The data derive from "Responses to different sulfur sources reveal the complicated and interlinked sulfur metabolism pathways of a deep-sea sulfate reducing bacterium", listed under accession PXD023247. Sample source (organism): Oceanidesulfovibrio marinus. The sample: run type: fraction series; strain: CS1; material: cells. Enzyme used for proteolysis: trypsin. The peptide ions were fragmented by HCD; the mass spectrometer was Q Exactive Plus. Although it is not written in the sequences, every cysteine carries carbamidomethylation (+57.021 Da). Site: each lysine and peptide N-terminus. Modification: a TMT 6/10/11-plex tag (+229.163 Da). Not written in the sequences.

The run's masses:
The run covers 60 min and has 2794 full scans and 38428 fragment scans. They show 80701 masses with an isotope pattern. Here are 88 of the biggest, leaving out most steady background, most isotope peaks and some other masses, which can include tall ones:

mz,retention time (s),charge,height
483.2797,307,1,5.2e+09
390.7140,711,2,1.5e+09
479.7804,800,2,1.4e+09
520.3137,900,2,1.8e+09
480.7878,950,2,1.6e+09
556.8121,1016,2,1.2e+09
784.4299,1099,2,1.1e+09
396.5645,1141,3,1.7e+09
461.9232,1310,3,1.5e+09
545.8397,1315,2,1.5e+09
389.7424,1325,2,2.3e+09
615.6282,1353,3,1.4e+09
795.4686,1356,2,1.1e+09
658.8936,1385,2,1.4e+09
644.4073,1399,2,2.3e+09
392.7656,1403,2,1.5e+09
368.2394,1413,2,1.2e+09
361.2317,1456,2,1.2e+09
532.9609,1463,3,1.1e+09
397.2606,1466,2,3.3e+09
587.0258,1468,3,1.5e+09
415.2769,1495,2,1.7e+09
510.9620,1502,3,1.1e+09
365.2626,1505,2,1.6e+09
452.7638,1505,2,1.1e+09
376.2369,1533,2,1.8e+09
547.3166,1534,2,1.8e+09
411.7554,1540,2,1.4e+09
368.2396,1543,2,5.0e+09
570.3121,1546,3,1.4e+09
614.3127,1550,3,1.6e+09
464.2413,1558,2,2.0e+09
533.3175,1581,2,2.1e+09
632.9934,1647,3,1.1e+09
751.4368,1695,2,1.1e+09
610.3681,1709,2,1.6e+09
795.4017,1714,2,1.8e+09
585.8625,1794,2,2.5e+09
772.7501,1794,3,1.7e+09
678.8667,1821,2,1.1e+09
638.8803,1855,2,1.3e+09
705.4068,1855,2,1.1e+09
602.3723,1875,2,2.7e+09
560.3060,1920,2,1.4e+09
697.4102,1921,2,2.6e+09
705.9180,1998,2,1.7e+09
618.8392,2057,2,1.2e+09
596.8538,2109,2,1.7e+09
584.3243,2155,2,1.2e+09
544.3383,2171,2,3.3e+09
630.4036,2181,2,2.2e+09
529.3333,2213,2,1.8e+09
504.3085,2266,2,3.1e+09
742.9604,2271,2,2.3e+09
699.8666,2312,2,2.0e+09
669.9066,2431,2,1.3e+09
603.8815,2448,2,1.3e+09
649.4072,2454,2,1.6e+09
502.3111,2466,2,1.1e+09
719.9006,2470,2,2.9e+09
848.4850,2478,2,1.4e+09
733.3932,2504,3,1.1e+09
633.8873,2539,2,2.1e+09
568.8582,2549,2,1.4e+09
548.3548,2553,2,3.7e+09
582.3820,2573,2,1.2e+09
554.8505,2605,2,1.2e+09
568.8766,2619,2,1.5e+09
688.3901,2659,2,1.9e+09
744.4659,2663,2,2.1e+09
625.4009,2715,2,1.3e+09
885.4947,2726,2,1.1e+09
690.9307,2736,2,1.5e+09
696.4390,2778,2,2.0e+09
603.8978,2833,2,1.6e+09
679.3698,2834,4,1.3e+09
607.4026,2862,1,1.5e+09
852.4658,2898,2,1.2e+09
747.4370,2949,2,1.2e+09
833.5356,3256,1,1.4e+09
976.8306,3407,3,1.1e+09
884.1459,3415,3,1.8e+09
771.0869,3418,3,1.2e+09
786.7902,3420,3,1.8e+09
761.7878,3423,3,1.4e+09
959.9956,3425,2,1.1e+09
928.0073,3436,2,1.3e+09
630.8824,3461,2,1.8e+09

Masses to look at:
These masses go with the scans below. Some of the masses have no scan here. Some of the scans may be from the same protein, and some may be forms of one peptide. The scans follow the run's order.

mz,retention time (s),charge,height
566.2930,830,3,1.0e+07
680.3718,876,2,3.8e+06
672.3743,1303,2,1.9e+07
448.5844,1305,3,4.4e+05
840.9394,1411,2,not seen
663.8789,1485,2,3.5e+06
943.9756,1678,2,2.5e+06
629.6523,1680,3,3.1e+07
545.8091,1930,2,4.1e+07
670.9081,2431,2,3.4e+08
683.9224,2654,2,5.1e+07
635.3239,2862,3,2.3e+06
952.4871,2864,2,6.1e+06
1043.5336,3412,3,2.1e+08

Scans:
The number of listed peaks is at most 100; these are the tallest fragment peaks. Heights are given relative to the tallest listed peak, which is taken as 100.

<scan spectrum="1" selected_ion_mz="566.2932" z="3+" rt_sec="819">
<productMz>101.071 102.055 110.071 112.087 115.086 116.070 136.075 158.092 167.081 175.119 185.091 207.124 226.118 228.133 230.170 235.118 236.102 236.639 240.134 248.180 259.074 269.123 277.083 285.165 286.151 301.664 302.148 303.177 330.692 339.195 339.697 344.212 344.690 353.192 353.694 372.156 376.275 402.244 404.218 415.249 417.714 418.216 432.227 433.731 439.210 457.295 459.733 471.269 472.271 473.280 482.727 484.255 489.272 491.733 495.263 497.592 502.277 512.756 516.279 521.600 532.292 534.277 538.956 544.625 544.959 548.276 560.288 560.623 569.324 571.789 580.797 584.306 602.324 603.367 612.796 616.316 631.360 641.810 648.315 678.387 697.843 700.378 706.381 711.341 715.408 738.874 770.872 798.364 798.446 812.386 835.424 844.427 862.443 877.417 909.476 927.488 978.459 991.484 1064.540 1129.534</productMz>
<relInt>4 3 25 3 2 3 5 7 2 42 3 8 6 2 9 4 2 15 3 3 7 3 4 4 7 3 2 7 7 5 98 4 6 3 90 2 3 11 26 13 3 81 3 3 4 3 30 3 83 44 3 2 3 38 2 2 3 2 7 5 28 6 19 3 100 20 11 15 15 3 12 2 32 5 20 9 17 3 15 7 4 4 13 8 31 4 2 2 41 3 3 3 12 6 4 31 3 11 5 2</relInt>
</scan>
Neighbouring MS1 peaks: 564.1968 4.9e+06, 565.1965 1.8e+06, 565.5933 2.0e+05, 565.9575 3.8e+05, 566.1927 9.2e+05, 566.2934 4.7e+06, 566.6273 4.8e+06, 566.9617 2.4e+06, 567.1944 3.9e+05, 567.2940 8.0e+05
Plausible peptides:
1. NAGPHEM[Oxidation]LEAVQR | 99%
Source protein: DNA-binding response regulator (DQK91_12820, A0A6P1ZFU8)
Interpreted peaks:
544.96 → precursor-CH4SO+++
353.69 → b5++
472.27 → b3
418.22 → b6++
473.28 → y4
175.12 → y1
798.45 → y7-CH4SO
491.73 → b7++
602.32 → y5
715.41 → y6
927.49 → y8-CH4SO
110.07 → H immonium
612.80 → b9++
548.28 → b8++
648.32 → b10++
569.32 → b4
560.62 → precursor-H2O+++ isotope
415.25 → b2
706.38 → b5
862.44 → y7
560.29 → precursor-H2O+++
402.24 → y3
991.48 → y8
230.17 → cleaved tag
207.12 → int(PH-CO)
303.18 → y2
286.15 → y2-NH3
678.39 → a5
259.07 → int(EM[Oxidation]-H2O)
158.09 → y1-NH3
344.69 → b5-H2O++
226.12 → int(AGP)
1064.54 → y9-CH4SO
235.12 → int(PH)
285.17 → y2-H2O
101.07 → Q immonium
344.21 → b1
697.84 → b11++
277.08 → int(EM[Oxidation])
112.09 → R-NH3 immonium
301.66 → y5++
835.42 → b6
641.81 → y11++
844.43 → y7-H2O
102.06 → E immonium
482.73 → b7-H2O++
228.13 → int(VQ)

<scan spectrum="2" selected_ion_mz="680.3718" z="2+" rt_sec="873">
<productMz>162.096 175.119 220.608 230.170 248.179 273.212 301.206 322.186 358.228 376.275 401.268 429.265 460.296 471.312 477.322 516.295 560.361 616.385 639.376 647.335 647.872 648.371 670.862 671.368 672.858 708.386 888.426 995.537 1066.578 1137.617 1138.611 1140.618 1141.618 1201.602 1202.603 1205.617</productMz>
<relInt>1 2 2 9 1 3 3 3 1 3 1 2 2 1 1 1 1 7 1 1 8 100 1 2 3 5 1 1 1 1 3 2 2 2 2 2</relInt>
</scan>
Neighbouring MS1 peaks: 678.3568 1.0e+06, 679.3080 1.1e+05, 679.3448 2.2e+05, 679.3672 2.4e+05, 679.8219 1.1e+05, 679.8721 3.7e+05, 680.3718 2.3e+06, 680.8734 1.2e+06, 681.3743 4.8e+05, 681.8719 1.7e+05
Plausible peptides:
1. AGASGYM[Oxidation]TK | 90%
Source protein: DNA-binding response regulator (DQK91_12820, A0A6P1ZFU8)
Interpreted peaks:
648.37 → precursor-CH4SO++
230.17 → cleaved tag
376.28 → y1
301.21 → b1
273.21 → a1
671.37 → precursor-H2O++
429.27 → b3
460.30 → y2-NH3
516.30 → b4
995.54 → y8-CH4SO
477.32 → y2
358.23 → b2
560.36 → y3-CH4SO
401.27 → a3

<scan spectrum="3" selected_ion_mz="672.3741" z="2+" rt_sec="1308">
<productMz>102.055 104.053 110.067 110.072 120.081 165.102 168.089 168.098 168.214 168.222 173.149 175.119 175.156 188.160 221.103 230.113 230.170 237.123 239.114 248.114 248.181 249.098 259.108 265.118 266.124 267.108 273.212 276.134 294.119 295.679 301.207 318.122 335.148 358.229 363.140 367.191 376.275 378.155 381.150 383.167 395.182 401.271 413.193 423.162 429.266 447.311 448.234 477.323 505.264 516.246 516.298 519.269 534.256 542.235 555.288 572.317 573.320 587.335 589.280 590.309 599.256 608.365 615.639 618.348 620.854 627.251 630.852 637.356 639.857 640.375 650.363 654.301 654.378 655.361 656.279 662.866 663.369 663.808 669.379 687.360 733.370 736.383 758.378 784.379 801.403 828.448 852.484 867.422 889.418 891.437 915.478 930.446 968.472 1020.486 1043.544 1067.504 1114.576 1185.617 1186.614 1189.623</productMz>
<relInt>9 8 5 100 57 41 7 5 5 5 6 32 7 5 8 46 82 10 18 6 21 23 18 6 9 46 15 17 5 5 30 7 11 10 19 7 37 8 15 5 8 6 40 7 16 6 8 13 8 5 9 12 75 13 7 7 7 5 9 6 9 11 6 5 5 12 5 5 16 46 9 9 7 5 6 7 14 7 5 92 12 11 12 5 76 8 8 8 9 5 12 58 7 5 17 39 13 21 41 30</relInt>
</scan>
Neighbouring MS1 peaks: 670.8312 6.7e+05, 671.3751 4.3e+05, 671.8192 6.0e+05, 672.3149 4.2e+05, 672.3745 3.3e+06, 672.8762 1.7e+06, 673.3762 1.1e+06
Compared with scan 2, this peptide measures about 16.00 Da lighter. The peaks in common include that scan's b1, b2, b3, b4, y1 and y2.
Plausible peptides:
1. AGASGYMTK | 90%
Source protein: DNA-binding response regulator (DQK91_12820, A0A6P1ZFU8)
Interpreted peaks:
230.17 → cleaved tag
376.28 → y1
301.21 → b1
1043.54 → y8
429.27 → b3
273.21 → a1
663.37 → precursor-H2O++
477.32 → y2
915.48 → y6
736.38 → b6
608.37 → y3
358.23 → b2
516.30 → b4
867.42 → b7
828.45 → y5
104.05 → M immonium
968.47 → b8
573.32 → b5
401.27 → a3

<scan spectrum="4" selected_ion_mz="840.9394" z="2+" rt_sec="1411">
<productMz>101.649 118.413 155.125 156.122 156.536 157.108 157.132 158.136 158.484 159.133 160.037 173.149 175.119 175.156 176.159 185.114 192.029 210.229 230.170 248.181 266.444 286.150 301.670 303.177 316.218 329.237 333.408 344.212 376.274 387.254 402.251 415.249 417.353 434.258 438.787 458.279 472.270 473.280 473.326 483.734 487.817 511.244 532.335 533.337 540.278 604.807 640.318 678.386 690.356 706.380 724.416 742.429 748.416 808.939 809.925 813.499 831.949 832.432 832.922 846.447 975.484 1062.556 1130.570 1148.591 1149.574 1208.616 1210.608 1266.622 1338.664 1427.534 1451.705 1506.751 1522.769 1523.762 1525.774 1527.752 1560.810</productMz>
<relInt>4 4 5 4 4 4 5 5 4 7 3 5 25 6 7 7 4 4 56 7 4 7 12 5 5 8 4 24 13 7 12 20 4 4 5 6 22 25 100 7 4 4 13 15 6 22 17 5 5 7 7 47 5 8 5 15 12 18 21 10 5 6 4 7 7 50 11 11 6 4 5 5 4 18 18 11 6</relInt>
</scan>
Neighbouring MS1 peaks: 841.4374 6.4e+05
Relative to scan 1, the neutral mass is about 15.99 Da lighter. Shared peaks include that scan's b1, b2, b3, b5, y1, y2 and y4. Shifted by that mass, divided by the ion's charge: that scan's b7++ to 483.73, b8++ to 540.28, b10++ to 640.32, y7 to 846.45, y8 to 975.48.
Plausible peptides:
1. NAGPHEMLEAVQR | 99%
Source protein: DNA-binding response regulator (DQK91_12820, A0A6P1ZFU8)
Interpreted peaks:
230.17 → cleaved tag
473.28 → y4
175.12 → y1
344.21 → b1
472.27 → b3
415.25 → b2
640.32 → b10++
1266.62 → y11
846.45 → y7
286.15 → y2-NH3
483.73 → b7++
706.38 → b5
387.25 → a2
540.28 → b8++
316.22 → a1
303.18 → y2
975.48 → y8
678.39 → a5
1506.75 → b12
157.11 → y1-H2O

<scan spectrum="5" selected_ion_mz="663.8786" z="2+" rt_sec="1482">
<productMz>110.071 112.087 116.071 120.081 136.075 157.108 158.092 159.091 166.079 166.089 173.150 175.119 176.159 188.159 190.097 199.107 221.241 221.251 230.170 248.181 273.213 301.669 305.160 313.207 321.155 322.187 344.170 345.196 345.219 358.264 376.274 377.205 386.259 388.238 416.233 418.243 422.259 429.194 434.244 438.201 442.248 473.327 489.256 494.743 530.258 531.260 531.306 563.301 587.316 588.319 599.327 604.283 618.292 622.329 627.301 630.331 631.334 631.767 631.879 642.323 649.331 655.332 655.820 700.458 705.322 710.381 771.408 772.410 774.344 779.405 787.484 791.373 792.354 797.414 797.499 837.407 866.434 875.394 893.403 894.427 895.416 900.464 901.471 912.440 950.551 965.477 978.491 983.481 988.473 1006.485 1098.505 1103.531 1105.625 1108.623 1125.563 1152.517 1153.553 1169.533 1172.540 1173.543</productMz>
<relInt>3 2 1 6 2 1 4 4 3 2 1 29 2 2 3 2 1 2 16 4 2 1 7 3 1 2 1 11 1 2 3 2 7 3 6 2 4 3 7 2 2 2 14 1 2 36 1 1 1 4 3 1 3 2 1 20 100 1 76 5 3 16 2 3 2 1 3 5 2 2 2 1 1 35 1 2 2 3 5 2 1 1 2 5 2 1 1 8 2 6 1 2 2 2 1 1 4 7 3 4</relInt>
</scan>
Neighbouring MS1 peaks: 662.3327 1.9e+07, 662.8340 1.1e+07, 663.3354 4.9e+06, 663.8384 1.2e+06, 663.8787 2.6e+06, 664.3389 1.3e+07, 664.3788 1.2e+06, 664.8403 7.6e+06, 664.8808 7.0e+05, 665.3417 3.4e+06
Plausible peptides:
1. M[Oxidation]YSPNLK | 90%
Source protein: Uncharacterized protein (E8L03_02355, A0ABX6NE17)
Interpreted peaks:
631.88 → precursor-CH4SO++
230.17 → cleaved tag
376.27 → y1
700.46 → y4
377.21 → b1
358.26 → y1-H2O
950.55 → y6
136.08 → Y immonium
787.48 → y5
563.30 → b3-CH4SO
627.30 → b3

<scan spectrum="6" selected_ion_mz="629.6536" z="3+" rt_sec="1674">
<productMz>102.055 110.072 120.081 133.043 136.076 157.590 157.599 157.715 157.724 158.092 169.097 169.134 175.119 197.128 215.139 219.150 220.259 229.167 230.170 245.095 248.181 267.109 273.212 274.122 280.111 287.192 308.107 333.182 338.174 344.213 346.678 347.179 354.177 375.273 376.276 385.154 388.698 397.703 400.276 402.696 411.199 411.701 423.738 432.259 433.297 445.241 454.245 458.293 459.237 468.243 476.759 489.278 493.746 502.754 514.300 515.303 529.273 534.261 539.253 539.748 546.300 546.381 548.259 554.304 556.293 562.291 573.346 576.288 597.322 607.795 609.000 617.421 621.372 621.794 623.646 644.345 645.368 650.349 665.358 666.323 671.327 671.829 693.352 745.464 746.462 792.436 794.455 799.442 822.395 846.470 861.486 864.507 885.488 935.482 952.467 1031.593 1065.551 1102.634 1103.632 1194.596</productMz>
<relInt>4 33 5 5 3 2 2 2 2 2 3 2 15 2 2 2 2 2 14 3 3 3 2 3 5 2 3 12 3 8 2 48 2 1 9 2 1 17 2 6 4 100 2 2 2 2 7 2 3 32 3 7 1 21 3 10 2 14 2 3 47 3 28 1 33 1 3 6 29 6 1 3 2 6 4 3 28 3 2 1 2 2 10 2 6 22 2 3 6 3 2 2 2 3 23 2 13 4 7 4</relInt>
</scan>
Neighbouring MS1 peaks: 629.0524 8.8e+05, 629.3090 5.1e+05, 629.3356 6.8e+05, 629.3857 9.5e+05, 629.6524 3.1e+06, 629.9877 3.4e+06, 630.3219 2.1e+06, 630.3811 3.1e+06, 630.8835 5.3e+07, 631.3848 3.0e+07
Plausible peptides:
1. NPDHELCFVGGGTVR | 99%
Source protein: UDP:flavonoid glycosyltransferase YjiC, YdhE family (E8L03_05545, A0ABX6NDK3)
Interpreted peaks:
411.70 → b5++
347.18 → b4++
546.30 → y6
110.07 → H immonium
556.29 → b3
468.24 → b6++
645.37 → y7
548.26 → b7++
952.47 → y9
792.44 → y8
175.12 → y1
230.17 → cleaved tag
1065.55 → y10
693.35 → b4
344.21 → b1
489.28 → y5
402.70 → b5-H2O++
822.40 → b5
621.79 → b8++
133.04 → C(cam) immonium
120.08 → F immonium
280.11 → int(CF-CO)
102.06 → E immonium
1194.60 → y11
623.65 → precursor-H2O+++
935.48 → b6
338.17 → b4-H2O++
274.12 → int(LC)
459.24 → b6-H2O++
267.11 → int(HE)
308.11 → int(CF)
539.75 → b7-NH3++
158.09 → y1-NH3
529.27 → y6-NH3
539.25 → b7-H2O++
671.83 → b9++ isotope
671.33 → b9++
665.36 → a4
432.26 → y4
Another precursor seems to contribute: TLEPEPM[Oxidation]PVNCK, charge 3, m/z 630.34; its peaks: y1 376.28, b3 573.35, y3 650.35, b5 799.44, y5 846.47

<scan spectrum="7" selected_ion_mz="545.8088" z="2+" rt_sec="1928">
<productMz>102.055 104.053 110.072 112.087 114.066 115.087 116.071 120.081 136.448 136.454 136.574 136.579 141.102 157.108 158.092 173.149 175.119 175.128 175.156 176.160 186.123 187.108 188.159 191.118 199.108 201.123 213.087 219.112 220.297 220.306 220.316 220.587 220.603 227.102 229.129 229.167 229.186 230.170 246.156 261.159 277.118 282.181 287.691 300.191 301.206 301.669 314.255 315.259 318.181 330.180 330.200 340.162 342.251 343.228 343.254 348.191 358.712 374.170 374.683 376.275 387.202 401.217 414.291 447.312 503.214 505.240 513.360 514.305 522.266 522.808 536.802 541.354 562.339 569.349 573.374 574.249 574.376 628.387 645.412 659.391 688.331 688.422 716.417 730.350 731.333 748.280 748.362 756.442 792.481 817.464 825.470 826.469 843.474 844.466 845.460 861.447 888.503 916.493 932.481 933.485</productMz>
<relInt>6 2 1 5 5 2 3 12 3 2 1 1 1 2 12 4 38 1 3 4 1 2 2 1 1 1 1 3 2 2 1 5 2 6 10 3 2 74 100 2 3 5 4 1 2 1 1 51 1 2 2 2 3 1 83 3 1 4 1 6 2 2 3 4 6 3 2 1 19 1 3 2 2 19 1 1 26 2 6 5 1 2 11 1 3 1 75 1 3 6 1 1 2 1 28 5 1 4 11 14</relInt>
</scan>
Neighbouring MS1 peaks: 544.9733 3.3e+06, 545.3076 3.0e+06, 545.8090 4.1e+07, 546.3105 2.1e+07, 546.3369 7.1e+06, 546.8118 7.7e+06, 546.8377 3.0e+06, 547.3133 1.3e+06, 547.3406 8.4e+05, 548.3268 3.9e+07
Plausible peptides:
1. IPEFEAR | 95%
Source protein: UDP:flavonoid glycosyltransferase YjiC, YdhE family (E8L03_05545, A0ABX6NDK3)
Interpreted peaks:
246.16 → y2
343.25 → b1
748.36 → y6
230.17 → cleaved tag
315.26 → a1
175.12 → y1
845.46 → b5
569.35 → b3
522.27 → y4
120.08 → F immonium
158.09 → y1-NH3
716.42 → b4
229.13 → y2-NH3
817.46 → a5
503.21 → int(PEFE)
102.06 → E immonium
227.10 → int(PE)
112.09 → R-NH3 immonium
374.17 → int(PEF)
916.49 → b6
731.33 → y6-NH3
277.12 → int(EF)
536.80 → precursor-H2O++
505.24 → y4-NH3
688.42 → a4
541.35 → a3
157.11 → y1-H2O
374.68 → y6++
730.35 → y6-H2O
574.25 → int(PEFEA)
199.11 → int(PE-CO)
888.50 → a6

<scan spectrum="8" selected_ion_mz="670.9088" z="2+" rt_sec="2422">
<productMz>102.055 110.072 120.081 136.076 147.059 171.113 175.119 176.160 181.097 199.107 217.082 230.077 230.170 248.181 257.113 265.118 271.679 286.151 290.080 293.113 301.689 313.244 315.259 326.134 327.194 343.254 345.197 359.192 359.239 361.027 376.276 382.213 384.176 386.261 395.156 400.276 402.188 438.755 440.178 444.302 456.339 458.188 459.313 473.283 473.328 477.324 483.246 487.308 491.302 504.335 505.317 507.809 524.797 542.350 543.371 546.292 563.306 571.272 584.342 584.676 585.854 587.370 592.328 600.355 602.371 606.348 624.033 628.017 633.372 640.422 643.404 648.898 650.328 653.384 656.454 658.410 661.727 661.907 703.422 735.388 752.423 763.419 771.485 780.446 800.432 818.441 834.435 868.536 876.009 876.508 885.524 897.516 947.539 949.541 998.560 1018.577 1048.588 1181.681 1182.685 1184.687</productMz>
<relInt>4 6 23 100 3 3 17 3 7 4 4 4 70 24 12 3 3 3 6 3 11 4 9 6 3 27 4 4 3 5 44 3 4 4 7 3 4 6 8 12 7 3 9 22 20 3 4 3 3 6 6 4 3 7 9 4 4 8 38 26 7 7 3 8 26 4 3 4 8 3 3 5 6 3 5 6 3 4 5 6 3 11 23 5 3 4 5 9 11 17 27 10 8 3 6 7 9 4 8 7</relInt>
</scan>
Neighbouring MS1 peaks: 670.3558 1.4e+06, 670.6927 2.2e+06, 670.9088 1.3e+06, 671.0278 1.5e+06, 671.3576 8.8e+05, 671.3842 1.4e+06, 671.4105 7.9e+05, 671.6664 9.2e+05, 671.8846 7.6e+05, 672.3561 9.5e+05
Plausible peptides:
1. LTPVLDAVQR | 65%
Source protein: UDP:flavonoid glycosyltransferase YjiC, YdhE family (E8L03_05545, A0ABX6NDK3), if the peptide is right
Interpreted peaks:
230.17 → cleaved tag
343.25 → b1
473.28 → y4
175.12 → y1
444.30 → b2
897.52 → y8
868.54 → b6
315.26 → a1
998.56 → y9
661.91 → precursor-H2O++
640.42 → b4
286.15 → y2-NH3

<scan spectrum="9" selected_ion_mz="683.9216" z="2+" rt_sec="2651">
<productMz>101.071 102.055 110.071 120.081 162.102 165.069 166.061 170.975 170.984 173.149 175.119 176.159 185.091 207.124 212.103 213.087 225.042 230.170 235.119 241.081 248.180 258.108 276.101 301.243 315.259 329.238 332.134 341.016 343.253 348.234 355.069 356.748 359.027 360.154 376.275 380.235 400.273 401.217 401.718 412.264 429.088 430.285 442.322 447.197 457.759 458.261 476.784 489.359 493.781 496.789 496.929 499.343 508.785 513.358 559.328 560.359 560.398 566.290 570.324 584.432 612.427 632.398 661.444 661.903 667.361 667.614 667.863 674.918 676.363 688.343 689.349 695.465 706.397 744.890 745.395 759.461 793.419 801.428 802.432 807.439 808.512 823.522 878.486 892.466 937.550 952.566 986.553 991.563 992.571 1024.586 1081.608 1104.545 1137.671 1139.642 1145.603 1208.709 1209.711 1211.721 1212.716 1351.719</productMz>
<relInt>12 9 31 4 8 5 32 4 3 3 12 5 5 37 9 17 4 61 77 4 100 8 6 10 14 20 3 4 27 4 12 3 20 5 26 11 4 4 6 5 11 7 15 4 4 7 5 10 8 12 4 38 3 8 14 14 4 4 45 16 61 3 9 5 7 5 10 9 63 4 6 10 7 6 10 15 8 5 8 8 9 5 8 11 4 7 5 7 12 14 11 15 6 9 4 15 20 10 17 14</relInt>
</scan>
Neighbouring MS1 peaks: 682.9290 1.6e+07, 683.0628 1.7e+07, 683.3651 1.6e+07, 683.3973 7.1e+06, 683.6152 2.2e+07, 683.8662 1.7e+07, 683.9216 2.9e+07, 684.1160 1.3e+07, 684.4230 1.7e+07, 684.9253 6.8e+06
Plausible peptides:
1. LSEFTALK | 90%
Source protein: Uncharacterized protein (E8L03_02355, A0ABX6NE17)
Interpreted peaks:
230.17 → cleaved tag
343.25 → b1
376.28 → y1
1024.59 → y7
315.26 → a1
559.33 → b3
489.36 → y2
808.51 → y5
102.06 → E immonium
674.92 → precursor-H2O++
661.44 → y4
878.49 → b6
807.44 → b5
991.56 → b7
706.40 → b4
430.29 → b2
120.08 → F immonium
560.40 → y3
937.55 → y6

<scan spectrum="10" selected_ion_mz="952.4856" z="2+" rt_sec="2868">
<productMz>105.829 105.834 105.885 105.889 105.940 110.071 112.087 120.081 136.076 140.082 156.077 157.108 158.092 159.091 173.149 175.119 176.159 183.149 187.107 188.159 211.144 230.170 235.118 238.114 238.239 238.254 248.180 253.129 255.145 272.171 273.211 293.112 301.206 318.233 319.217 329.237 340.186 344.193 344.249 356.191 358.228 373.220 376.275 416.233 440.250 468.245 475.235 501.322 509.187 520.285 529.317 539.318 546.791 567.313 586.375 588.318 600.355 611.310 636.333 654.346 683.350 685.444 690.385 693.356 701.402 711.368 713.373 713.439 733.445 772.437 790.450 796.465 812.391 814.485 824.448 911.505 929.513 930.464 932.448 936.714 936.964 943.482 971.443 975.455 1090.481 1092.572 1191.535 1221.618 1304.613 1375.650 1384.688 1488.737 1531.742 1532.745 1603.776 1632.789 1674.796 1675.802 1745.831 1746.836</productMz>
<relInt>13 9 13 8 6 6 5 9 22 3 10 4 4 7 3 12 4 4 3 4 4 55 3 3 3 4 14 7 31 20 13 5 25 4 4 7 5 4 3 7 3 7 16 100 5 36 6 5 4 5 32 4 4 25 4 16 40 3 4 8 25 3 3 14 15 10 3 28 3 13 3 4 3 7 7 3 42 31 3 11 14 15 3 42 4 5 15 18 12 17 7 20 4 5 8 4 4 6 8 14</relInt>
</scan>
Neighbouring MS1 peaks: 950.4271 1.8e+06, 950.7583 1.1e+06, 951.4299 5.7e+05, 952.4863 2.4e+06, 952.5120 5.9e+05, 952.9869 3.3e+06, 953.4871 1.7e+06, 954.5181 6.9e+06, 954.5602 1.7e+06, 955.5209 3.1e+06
Plausible peptides:
1. ADIAITDYEYFTPR | 99%
Source protein: UDP:flavonoid glycosyltransferase YjiC, YdhE family (E8L03_05545, A0ABX6NDK3)
Interpreted peaks:
416.23 → b2
230.17 → cleaved tag
929.51 → b7
975.46 → y7
600.36 → b4
529.32 → b3
255.15 → y2-NH3
713.44 → b5
301.21 → b1
683.35 → y5
136.08 → Y immonium
272.17 → y2
1488.74 → y12
1221.62 → b9
1375.65 → y11
1191.54 → y9
943.48 → precursor-H2O++
273.21 → a1
1304.61 → y10
175.12 → y1
120.08 → F immonium
1384.69 → b10
373.22 → y3
356.19 → y3-NH3
814.49 → b6
501.32 → a3
1092.57 → b8
520.29 → y4
293.11 → int(YE)
1532.75 → b11 isotope
112.09 → R-NH3 immonium
509.19 → int(TDYE)
1090.48 → y8
157.11 → y1-H2O
1632.79 → b12
1531.74 → b11
158.09 → y1-NH3
812.39 → y6
911.51 → b7-H2O
685.44 → a5

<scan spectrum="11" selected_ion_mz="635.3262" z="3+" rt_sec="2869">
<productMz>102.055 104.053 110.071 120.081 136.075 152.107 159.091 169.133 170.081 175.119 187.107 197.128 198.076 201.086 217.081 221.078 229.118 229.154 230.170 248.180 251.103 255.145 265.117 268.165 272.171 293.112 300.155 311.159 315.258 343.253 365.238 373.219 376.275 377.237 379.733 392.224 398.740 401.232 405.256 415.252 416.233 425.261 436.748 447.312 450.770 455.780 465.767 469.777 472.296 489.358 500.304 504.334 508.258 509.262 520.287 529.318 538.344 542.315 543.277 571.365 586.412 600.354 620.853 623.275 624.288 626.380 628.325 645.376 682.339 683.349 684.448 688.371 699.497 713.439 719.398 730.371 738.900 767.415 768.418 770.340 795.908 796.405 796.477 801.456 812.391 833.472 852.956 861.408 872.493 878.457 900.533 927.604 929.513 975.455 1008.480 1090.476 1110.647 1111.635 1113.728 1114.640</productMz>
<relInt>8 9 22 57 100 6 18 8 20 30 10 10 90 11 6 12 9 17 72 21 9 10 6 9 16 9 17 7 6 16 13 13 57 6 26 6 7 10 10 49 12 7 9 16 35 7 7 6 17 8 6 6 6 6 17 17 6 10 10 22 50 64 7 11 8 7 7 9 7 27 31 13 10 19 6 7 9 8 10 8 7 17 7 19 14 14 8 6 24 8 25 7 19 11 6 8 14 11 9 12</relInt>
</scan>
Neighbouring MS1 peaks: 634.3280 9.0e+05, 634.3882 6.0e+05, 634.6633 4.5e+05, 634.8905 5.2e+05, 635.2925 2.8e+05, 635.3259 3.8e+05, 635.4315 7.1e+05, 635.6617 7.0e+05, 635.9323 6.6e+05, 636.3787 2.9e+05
Same neutral mass as scan 10, in a different charge state and at about the same time. Recurring here: that scan's y1, y2, y3, y4, y5, y6, y7 and y8.
Plausible peptides:
1. ADIAITDYEYFTPR | 99%
Source protein: UDP:flavonoid glycosyltransferase YjiC, YdhE family (E8L03_05545, A0ABX6NDK3)
Interpreted peaks:
136.08 → Y immonium
230.17 → cleaved tag
600.35 → b4
120.08 → F immonium
175.12 → y1
683.35 → y5
929.51 → b7
713.44 → b5
520.29 → y4
529.32 → b3
300.16 → int(DIA)
272.17 → y2
812.39 → y6
373.22 → y3
416.23 → b2
975.46 → y7
255.15 → y2-NH3
1090.48 → y8
102.06 → E immonium
796.48 → b6-H2O

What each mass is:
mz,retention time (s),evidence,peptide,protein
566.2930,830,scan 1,NAGPHEM[Oxidation]LEAVQR,DNA-binding response regulator (A0A6P1ZFU8)
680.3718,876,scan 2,AGASGYM[Oxidation]TK,DNA-binding response regulator (A0A6P1ZFU8)
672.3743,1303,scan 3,AGASGYMTK,DNA-binding response regulator (A0A6P1ZFU8)
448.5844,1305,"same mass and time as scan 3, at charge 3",AGASGYMTK,DNA-binding response regulator (A0A6P1ZFU8)
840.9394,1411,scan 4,NAGPHEMLEAVQR,DNA-binding response regulator (A0A6P1ZFU8)
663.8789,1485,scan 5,M[Oxidation]YSPNLK,Uncharacterized protein (A0ABX6NE17)
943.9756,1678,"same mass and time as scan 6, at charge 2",NPDHELCFVGGGTVR,"UDP:flavonoid glycosyltransferase YjiC, YdhE family (A0ABX6NDK3)"
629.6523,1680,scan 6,NPDHELCFVGGGTVR,"UDP:flavonoid glycosyltransferase YjiC, YdhE family (A0ABX6NDK3)"
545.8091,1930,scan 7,IPEFEAR,"UDP:flavonoid glycosyltransferase YjiC, YdhE family (A0ABX6NDK3)"
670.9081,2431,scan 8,LTPVLDAVQR (uncertain),"UDP:flavonoid glycosyltransferase YjiC, YdhE family (A0ABX6NDK3), if the peptide is right"
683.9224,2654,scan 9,LSEFTALK,Uncharacterized protein (A0ABX6NE17)
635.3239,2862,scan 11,ADIAITDYEYFTPR,"UDP:flavonoid glycosyltransferase YjiC, YdhE family (A0ABX6NDK3)"
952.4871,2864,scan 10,ADIAITDYEYFTPR,"UDP:flavonoid glycosyltransferase YjiC, YdhE family (A0ABX6NDK3)"
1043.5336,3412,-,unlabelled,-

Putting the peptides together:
- Scans 1, 2, 3 and 4: 2 peptides of DNA-binding response regulator (DQK91_12820, A0A6P1ZFU8). These scans cover residues 96-117 of its 210 residues.
- Scans 5 and 9: 2 peptides of Uncharacterized protein (E8L03_02355, A0ABX6NE17). These scans cover residues 138-145 and 210-216 of its 278 residues.
- Scans 6, 7, 10 and 11: 3 peptides of UDP:flavonoid glycosyltransferase YjiC, YdhE family (E8L03_05545, A0ABX6NDK3). These scans cover residues 30-44, 100-113 and 315-321 of its 349 residues. Scan 8 may belong here too.